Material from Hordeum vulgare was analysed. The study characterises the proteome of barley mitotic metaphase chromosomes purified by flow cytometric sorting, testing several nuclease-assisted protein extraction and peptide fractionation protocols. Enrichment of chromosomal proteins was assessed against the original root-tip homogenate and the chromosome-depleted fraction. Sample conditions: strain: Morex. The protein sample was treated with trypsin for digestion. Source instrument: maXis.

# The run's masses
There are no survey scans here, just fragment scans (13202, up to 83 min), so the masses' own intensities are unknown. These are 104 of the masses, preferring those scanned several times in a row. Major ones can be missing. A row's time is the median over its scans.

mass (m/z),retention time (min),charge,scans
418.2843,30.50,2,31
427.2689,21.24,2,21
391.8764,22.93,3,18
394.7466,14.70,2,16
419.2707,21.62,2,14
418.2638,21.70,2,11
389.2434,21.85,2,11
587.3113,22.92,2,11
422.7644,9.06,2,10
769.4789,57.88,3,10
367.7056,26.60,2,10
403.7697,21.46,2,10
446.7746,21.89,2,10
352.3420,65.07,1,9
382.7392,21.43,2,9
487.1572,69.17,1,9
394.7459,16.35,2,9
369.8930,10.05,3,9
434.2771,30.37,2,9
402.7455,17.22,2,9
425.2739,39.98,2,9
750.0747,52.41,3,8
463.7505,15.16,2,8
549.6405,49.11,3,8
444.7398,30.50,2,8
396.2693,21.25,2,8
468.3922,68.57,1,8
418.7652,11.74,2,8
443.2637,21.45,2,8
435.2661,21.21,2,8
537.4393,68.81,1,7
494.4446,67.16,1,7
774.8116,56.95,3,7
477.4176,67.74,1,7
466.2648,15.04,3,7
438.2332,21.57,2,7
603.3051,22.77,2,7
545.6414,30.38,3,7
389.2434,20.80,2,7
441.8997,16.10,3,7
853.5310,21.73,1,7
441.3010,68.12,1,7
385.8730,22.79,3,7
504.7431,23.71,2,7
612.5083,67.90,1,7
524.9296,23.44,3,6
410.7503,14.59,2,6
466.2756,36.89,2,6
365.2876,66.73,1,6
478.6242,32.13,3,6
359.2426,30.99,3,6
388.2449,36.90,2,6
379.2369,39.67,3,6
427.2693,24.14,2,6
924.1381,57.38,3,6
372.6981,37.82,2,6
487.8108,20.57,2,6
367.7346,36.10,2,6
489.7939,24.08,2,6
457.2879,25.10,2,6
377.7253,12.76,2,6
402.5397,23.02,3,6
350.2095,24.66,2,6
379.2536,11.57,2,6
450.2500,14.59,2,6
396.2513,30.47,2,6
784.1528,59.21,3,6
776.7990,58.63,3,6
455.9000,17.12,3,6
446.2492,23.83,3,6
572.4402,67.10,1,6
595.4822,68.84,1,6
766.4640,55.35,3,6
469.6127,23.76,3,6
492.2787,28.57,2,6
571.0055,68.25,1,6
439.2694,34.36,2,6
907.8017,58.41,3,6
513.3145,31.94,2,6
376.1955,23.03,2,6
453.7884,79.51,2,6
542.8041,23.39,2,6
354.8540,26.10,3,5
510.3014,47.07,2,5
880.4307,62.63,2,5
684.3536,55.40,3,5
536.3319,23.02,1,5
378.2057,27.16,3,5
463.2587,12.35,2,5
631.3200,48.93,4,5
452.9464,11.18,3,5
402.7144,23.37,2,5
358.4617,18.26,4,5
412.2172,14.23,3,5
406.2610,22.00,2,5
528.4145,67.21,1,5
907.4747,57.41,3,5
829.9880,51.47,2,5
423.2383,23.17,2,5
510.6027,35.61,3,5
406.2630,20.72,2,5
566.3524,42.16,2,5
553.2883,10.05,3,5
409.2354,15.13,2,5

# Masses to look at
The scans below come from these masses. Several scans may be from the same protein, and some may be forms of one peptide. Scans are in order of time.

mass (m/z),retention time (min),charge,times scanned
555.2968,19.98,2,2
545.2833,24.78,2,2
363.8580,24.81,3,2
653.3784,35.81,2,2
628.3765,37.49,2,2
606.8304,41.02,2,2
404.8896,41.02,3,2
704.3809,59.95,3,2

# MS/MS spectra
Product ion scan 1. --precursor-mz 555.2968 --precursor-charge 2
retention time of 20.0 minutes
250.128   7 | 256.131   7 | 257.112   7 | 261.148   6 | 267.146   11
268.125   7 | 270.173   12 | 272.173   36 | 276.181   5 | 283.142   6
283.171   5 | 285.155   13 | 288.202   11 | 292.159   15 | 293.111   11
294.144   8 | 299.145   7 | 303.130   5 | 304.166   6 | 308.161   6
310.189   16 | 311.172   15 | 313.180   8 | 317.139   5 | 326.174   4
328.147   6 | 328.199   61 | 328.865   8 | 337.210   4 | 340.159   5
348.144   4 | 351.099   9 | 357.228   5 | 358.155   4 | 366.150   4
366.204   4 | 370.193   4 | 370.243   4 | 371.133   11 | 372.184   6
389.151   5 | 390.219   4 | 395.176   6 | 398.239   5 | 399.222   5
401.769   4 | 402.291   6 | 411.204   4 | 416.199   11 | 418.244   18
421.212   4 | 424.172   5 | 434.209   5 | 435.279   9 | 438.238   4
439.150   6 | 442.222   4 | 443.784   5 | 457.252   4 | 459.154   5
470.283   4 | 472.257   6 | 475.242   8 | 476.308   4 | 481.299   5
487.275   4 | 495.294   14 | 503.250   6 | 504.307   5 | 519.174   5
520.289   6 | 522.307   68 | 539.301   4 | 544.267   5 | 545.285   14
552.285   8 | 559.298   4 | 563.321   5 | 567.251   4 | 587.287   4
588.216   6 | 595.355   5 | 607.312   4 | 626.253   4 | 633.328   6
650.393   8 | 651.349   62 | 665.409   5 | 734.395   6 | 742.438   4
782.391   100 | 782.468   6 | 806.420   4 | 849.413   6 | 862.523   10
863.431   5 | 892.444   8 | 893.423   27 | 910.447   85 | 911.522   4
Peak annotations: 288.202 y2; 310.189 b3-18; 311.172 b3-17; 326.174 y5^2+; 328.199 b3; 389.151 internal QME; 418.244 y3-17; 435.279 y3; 522.307 y4; 633.328 y5-18; 651.349 y5; 782.391 y6; 892.444 y7-18; 893.423 y7-17; 910.447 y7
Assignment: AKQMESFLR
Posterior probability: 0.99

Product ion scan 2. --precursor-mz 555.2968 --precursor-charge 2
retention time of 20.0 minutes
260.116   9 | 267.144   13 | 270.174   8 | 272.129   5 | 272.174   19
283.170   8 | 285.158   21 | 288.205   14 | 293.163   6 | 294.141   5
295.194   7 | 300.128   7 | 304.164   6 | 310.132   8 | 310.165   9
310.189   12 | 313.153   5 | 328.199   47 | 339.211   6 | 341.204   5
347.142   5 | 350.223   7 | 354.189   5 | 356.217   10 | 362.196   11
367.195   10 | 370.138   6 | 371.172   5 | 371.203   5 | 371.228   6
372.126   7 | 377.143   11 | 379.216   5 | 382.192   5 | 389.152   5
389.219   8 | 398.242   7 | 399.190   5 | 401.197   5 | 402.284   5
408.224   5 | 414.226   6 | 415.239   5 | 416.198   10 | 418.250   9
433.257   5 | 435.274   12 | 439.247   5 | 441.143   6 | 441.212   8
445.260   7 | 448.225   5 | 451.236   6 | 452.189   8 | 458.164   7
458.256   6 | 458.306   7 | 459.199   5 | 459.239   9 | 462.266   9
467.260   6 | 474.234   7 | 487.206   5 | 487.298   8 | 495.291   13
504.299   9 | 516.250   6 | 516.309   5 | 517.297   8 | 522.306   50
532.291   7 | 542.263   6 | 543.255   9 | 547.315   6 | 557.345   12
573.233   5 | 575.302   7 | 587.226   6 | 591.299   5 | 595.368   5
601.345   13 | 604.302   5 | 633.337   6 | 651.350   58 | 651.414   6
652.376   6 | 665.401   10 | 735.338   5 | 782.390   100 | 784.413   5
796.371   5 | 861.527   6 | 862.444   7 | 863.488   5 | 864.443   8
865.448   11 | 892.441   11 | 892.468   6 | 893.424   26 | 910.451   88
Same precursor as scan 1 and at about the same time. Recurring here: that scan's b3, y2, y3, y4, y5, y6 and y7.
Peak annotations: 288.205 y2; 310.189 b3-18; 328.199 b3; 389.152 internal QME; 418.250 y3-17; 435.274 y3; 459.239 b4; 504.299 y4-18; 522.306 y4; 633.337 y5-18; 651.350 y5; 782.390 y6; 892.441 y7-18; 893.424 y7-17; 910.451 y7
Assignment: AKQMESFLR
Posterior probability: 0.99

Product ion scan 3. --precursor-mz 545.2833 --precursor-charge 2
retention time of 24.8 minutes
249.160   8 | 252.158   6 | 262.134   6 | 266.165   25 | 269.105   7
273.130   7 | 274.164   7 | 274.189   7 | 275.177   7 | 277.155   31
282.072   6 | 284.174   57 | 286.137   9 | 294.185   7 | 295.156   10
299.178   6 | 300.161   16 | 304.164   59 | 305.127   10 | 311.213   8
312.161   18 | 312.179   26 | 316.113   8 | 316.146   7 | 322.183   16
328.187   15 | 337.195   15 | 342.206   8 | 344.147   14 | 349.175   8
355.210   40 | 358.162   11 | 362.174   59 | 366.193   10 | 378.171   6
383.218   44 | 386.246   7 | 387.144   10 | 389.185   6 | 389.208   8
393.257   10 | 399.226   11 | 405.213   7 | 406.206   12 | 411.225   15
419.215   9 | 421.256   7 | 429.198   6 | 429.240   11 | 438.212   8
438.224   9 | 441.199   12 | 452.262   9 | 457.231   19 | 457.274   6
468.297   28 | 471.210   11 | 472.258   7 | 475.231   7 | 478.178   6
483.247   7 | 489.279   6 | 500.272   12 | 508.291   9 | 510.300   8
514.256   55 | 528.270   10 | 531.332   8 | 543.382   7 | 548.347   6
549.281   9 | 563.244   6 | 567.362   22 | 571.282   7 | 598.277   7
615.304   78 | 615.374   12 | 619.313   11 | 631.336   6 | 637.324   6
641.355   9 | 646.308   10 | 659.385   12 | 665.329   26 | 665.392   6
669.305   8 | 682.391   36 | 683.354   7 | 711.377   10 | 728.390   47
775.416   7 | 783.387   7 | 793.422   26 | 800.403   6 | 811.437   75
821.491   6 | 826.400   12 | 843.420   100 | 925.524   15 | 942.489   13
Peak annotations: 295.156 y2-17; 312.179 y2; 328.187 internal VDL; 362.174 b3; 366.193 y3-17; 383.218 y3; 514.256 y4; 598.277 y5-17; 615.304 y5; 728.390 y6; 826.400 y7-17; 843.420 y7; 942.489 y8
Assignment: FVDLTMAHR
Posterior probability: 0.99
Likely interfering peptide: YLEDVLAHK/2 at m/z 544.30, with 277.155 b2; 284.174 y2; 355.210 y3; 468.297 y4; 567.362 y5; 682.391 y6; 811.437 y7

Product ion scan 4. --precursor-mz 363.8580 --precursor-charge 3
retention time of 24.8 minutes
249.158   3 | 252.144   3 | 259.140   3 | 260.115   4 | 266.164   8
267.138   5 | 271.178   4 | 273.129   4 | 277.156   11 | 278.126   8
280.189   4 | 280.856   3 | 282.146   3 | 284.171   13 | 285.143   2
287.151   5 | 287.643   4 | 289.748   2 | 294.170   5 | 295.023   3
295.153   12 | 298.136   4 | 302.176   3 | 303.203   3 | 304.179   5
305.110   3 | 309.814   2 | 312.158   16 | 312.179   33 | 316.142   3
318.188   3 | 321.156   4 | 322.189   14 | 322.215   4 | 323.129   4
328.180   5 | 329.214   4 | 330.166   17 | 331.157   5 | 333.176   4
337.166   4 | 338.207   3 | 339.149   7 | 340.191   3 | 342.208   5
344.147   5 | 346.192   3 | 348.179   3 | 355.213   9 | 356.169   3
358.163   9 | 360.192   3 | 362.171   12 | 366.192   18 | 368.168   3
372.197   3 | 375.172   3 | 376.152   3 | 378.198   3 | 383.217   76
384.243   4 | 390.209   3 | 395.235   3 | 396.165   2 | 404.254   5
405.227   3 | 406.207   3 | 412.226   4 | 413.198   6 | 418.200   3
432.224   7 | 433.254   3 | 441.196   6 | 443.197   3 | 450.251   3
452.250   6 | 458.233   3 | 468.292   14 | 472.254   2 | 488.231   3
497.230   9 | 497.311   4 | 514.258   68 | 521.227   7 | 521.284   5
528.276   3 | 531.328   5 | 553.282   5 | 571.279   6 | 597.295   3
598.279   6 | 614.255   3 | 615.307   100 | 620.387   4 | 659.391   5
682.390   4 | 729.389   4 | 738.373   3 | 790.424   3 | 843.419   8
Same neutral mass as scan 3, at another charge and at about the same time. Shared peaks include that scan's b3, y2, y3, y4, y5 and y7.
Peak annotations: 294.170 y2-18; 295.153 y2-17; 312.158 internal DLT-18; 312.179 y2; 330.166 internal DLT; 362.171 b3; 366.192 y3-17; 383.217 y3; 441.196 internal TMAH; 497.230 y4-17; 514.258 y4; 597.295 y5-18; 598.279 y5-17; 615.307 y5; 843.419 y7
Assignment: FVDLTMAHR
Posterior probability: 0.99

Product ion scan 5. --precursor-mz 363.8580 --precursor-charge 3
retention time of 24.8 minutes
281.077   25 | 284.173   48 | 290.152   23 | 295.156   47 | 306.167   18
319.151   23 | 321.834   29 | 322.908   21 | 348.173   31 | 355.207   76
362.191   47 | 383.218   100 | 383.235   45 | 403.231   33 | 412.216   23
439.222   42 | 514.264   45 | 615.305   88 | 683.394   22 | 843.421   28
The same precursor as scan 4 and at about the same time. Shared peaks include that scan's y3, y4, y5 and y7.
Peak annotations: 295.156 y2-17; 383.218 y3; 514.264 y4; 615.305 y5; 843.421 y7
Assignment: FVDLTMAHR
Posterior probability: 0.99

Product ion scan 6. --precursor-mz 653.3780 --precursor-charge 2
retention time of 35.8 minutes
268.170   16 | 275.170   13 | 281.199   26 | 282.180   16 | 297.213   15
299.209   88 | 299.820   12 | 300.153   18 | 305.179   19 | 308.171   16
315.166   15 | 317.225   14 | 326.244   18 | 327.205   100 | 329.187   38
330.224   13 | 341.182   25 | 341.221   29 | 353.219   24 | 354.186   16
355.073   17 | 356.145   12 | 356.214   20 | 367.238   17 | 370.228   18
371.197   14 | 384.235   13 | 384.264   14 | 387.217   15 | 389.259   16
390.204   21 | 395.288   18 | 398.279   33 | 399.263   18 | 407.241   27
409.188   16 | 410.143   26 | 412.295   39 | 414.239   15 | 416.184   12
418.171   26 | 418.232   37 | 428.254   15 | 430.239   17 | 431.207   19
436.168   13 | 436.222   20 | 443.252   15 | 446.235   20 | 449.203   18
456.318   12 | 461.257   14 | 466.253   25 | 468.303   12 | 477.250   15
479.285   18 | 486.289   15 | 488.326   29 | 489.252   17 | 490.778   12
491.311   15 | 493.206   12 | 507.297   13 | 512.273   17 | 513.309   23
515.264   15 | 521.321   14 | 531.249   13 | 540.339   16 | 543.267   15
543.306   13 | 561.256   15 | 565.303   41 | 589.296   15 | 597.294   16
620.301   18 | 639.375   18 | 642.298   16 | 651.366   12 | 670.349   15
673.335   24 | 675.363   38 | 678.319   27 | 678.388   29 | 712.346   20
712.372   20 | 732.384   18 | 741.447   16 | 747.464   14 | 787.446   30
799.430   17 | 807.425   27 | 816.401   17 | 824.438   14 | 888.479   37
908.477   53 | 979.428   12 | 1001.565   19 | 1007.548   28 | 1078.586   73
Peak annotations: 281.199 b3-18; 282.180 b3-17; 299.209 b3; 329.187 y3-18; 390.204 internal EIF; 398.279 b4; 418.232 y4; 443.252 internal VTEI; 446.235 y8-17^2+; 565.303 y5; 678.388 y6; 807.425 y7; 908.477 y8; 1007.548 y9; 1078.586 y10
Assignment: VKAVTEIFAEAK
Posterior probability: 0.99

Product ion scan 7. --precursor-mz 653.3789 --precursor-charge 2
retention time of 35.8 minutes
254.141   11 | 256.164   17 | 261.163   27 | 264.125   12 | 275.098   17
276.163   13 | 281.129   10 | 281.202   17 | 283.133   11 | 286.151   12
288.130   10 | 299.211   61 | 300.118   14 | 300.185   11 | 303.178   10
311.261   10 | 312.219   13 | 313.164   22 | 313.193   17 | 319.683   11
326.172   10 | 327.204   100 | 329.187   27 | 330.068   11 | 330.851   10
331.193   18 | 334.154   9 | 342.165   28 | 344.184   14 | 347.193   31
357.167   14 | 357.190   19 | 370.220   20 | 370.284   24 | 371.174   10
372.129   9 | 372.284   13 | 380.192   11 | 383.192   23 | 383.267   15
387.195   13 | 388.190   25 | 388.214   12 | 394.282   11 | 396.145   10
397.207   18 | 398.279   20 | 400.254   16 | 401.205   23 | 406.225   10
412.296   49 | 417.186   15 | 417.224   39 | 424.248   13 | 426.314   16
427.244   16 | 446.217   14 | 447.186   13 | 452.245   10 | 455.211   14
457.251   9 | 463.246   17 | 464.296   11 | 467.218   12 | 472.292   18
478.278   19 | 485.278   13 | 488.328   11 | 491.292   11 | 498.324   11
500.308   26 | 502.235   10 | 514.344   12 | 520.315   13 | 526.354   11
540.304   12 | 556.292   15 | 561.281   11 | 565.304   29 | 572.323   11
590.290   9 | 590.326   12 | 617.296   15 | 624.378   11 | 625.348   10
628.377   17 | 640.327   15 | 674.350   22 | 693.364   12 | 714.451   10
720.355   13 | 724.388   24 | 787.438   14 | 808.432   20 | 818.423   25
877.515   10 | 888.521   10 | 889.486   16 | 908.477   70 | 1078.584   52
The same precursor as scan 6 and at about the same time. Shared peaks include scan 6's b3, b4, y5, y8 and y10.
Peak annotations: 281.202 b3-18; 299.211 b3; 326.172 internal TEI-18; 329.187 y3-18; 344.184 internal TEI; 347.193 y3; 370.284 a4; 398.279 b4; 401.205 y4-17; 565.304 y5; 628.377 b6; 888.521 b8; 908.477 y8; 1078.584 y10
Assignment: VKAVTEIFAEAK
Posterior probability: 0.99

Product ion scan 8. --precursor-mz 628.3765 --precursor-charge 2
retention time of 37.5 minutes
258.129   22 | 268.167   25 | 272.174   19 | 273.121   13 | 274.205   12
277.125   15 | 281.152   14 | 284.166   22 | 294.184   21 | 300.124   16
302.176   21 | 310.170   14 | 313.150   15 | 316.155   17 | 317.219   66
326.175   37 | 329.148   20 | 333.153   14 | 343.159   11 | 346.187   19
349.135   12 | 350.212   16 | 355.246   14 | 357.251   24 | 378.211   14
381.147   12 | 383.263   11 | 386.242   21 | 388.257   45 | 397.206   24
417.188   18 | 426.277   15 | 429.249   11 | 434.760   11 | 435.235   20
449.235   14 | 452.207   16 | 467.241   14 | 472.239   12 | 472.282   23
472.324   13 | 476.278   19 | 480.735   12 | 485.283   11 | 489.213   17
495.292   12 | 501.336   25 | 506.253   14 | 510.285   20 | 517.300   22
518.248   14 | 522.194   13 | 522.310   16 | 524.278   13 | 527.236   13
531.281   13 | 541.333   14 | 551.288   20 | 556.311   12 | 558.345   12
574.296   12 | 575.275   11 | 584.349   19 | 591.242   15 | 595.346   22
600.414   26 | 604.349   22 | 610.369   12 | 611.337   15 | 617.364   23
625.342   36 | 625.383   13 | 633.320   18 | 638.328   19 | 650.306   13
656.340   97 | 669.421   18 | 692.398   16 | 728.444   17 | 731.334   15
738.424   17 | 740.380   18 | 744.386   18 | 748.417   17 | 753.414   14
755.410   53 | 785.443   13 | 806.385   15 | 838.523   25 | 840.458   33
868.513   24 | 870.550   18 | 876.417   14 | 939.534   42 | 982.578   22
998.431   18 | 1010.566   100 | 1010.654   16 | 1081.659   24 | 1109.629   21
Peak annotations: 317.219 y3; 378.211 b7^2+; 388.257 y4; 426.277 b4; 501.336 y5; 524.278 b5-17; 600.414 y6; 638.328 b6-18; 656.340 b6; 755.410 b7; 939.534 b9; 982.578 a10; 1010.566 b10; 1109.629 b11
Assignment: VGLRDDVLAAVK
Posterior probability: 0.99

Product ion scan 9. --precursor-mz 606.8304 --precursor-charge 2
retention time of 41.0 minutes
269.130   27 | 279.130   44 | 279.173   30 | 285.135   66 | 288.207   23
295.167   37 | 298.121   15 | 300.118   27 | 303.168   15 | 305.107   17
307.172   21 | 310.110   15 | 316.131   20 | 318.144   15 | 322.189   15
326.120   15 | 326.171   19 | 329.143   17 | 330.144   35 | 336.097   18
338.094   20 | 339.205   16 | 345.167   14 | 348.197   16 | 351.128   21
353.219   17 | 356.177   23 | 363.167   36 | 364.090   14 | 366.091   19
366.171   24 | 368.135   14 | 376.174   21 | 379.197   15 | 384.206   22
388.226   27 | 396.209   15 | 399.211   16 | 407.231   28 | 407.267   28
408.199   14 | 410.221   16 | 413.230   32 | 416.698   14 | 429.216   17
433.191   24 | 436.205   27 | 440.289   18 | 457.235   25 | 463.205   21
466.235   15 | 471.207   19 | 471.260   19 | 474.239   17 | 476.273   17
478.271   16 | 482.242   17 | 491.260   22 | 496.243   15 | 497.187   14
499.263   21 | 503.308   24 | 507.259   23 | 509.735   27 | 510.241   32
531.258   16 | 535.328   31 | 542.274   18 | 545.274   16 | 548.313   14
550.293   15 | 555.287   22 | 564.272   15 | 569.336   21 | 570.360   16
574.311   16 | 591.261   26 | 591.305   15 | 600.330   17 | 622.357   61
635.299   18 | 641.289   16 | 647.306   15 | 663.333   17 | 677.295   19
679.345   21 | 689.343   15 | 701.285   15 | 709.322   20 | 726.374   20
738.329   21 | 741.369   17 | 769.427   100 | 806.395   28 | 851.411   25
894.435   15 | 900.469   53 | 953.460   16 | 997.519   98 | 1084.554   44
Peak annotations: 298.121 internal SPM-18; 303.168 y5-17^2+; 316.131 internal SPM; 363.167 internal FSQ; 376.174 internal PMF; 407.267 y3; 463.205 internal SPMF; 499.263 y8^2+; 535.328 y4; 591.261 internal PMFSQ; 591.305 b5; 622.357 y5; 738.329 internal PMFSQF; 769.427 y6; 806.395 b7; 900.469 y7; 953.460 b8; 997.519 y8; 1084.554 y9
Assignment: KSPMFSQFIK
Posterior probability: 0.99

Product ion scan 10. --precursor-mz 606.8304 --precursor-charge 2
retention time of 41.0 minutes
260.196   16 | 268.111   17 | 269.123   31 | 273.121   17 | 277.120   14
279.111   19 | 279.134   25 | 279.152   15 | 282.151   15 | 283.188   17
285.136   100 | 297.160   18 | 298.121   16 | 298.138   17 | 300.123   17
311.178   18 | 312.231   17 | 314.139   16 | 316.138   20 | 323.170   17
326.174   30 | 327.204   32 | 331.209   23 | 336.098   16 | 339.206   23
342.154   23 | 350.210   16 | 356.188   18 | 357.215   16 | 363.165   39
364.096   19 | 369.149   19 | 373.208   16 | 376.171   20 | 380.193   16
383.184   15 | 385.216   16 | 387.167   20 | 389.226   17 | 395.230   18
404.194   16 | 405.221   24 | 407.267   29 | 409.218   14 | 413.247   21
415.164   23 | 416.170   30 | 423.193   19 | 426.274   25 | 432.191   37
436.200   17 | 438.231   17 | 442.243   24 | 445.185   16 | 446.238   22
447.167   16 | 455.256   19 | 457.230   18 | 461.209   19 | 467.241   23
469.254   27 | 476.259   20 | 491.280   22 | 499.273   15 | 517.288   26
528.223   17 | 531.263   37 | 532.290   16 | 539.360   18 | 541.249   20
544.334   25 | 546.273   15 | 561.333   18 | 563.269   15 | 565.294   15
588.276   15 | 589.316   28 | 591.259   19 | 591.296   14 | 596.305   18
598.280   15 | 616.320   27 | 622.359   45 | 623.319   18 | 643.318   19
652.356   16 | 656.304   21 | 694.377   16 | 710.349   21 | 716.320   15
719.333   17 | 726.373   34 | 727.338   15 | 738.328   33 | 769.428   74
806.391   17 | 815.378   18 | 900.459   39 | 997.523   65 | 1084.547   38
Same precursor as scan 9 and at about the same time. Recurring here: scan 9's b5, b7, y3, y5, y6, y7, y8 and y9.
Peak annotations: 260.196 y2; 385.216 y6^2+; 407.267 y3; 591.296 b5; 622.359 y5; 769.428 y6; 806.391 b7; 900.459 y7; 997.523 y8; 1084.547 y9
Assignment: KSPMFSQFIK
Posterior probability: 0.99

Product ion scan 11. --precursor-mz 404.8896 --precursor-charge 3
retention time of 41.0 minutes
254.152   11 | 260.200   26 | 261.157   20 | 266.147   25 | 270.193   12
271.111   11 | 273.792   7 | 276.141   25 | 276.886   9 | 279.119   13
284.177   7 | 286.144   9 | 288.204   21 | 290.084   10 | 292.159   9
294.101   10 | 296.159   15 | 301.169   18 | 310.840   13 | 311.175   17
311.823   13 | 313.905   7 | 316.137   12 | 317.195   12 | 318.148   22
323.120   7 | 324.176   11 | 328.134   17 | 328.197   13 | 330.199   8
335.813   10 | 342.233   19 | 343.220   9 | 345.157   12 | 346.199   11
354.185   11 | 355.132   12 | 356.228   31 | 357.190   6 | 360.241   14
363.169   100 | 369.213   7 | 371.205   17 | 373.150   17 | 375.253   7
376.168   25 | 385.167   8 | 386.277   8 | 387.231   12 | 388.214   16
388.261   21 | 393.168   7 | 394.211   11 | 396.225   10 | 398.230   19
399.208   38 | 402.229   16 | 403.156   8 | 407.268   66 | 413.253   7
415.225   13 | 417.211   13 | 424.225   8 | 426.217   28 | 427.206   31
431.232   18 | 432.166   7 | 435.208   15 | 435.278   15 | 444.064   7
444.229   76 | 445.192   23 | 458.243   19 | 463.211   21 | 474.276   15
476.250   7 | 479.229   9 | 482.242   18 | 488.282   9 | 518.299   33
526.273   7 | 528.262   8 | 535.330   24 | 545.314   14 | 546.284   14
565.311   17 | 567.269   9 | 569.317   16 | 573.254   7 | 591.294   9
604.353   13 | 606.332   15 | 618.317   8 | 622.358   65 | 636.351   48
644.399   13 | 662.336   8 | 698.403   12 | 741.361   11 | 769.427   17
The same neutral mass as scan 9, in a different charge state and at about the same time. Recurring here: scan 9's b5, y3, y4, y5 and y6.
Peak annotations: 260.200 y2; 296.159 b3-17; 345.157 internal FSQ-18; 363.169 internal FSQ; 376.168 internal PMF; 399.208 precursor-17^3+; 407.268 y3; 426.217 b4-18; 427.206 b4-17; 444.229 b4; 476.250 internal SQFI; 518.299 y4-17; 535.330 y4; 591.294 b5; 604.353 y5-18; 622.358 y5; 769.427 y6
Assignment: KSPMFSQFIK
Posterior probability: 0.99

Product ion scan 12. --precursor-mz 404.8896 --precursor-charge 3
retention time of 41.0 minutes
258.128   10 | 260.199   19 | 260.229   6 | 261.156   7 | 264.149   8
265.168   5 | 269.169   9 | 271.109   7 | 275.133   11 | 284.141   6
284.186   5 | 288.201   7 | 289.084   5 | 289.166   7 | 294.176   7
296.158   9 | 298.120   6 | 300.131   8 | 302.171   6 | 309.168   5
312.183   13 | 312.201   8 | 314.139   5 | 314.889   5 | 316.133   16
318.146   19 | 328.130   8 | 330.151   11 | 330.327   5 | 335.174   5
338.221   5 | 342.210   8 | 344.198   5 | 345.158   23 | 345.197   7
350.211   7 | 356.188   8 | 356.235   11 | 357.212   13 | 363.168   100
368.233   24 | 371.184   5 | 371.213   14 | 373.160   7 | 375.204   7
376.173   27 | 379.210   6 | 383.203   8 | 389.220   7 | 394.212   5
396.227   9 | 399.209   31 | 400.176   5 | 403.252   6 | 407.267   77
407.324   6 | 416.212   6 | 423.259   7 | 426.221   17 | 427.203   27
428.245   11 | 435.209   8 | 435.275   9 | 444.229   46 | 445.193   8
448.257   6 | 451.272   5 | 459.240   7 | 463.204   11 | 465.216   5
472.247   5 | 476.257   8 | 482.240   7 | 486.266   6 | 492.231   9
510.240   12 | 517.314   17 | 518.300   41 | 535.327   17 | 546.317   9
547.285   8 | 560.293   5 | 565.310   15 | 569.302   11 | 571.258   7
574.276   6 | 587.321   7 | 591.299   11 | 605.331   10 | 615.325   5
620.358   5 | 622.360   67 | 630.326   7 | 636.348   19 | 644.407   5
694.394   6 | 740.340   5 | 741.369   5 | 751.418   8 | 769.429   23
The same precursor as scan 11 and at about the same time. Shared peaks include that scan's b4, b5, y2, y3, y4, y5 and y6.
Peak annotations: 260.199 y2; 316.133 internal SPM; 345.158 internal FSQ-18; 363.168 internal FSQ; 376.173 internal PMF; 389.220 internal QFI; 399.209 precursor-17^3+; 407.267 y3; 426.221 b4-18; 427.203 b4-17; 444.229 b4; 463.204 internal SPMF; 476.257 internal SQFI; 510.240 internal FSQF; 517.314 y4-18; 518.300 y4-17; 535.327 y4; 574.276 b5-17; 591.299 b5; 605.331 y5-17; 622.360 y5; 751.418 y6-18; 769.429 y6
Assignment: KSPMFSQFIK
Posterior probability: 0.99

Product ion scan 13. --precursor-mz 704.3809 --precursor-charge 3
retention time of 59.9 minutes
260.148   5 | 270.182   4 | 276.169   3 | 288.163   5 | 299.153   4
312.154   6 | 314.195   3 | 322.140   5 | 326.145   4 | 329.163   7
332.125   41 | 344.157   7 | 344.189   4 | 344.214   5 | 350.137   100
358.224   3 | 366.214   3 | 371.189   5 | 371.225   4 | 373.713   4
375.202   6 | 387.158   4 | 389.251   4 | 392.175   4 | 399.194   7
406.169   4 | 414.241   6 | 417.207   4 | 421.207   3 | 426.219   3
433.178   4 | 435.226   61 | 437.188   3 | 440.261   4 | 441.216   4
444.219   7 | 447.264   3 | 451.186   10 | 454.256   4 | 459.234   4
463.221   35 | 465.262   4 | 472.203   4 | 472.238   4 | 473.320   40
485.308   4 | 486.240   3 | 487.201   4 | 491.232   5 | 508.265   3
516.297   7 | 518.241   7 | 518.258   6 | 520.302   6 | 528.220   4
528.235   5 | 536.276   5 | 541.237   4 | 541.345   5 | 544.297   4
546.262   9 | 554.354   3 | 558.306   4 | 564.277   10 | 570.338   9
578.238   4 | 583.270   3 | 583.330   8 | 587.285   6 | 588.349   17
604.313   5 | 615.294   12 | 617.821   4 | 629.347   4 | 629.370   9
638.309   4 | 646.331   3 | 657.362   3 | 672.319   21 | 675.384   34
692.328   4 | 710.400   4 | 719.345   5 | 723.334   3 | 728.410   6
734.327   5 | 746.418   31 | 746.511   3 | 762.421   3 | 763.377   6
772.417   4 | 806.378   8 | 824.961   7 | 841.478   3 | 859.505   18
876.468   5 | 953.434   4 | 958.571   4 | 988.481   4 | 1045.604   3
Peak annotations: 322.140 a3; 326.145 internal TQN-18; 332.125 b3-18; 344.157 internal TQN; 350.137 b3; 373.713 y7^2+; 375.202 internal NFL; 435.226 a4; 447.264 internal FLSV; 463.221 b4; 473.320 y4; 546.262 b5-18; 588.349 y5; 675.384 y6; 692.328 b6; 710.400 y13^2+; 728.410 y7-18; 746.418 y7; 806.378 b7; 824.961 y15^2+; 859.505 y8; 953.434 b8; 958.571 y9; 1045.604 y10
Assignment: FSDITQNFLSVLASN[+0.9840]GRLK
Posterior probability: 0.99

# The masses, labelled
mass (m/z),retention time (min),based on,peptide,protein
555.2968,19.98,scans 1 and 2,AKQMESFLR,Predicted protein (F2CZW6)
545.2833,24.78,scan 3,FVDLTMAHR,Predicted protein (F2CZW6)
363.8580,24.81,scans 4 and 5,FVDLTMAHR,Predicted protein (F2CZW6)
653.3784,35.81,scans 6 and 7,VKAVTEIFAEAK,Predicted protein (F2CZW6)
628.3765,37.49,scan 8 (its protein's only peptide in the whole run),VGLRDDVLAAVK,26S proteasome regulatory subunit RPN7 (F2DJW8) (rests on one peptide)
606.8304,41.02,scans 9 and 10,KSPMFSQFIK,Predicted protein (F2CZW6)
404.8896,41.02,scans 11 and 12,KSPMFSQFIK,Predicted protein (F2CZW6)
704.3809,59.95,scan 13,FSDITQNFLSVLASN[+0.9840]GRLK,Predicted protein (F2CZW6)

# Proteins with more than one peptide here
- Scans 1, 2, 3, 4, 5, 6, 7, 9, 10, 11, 12 and 13: 5 peptides of Predicted protein (F2CZW6). These scans cover residues 120-129, 139-169, 178-186 and 252-260 of its 265 residues.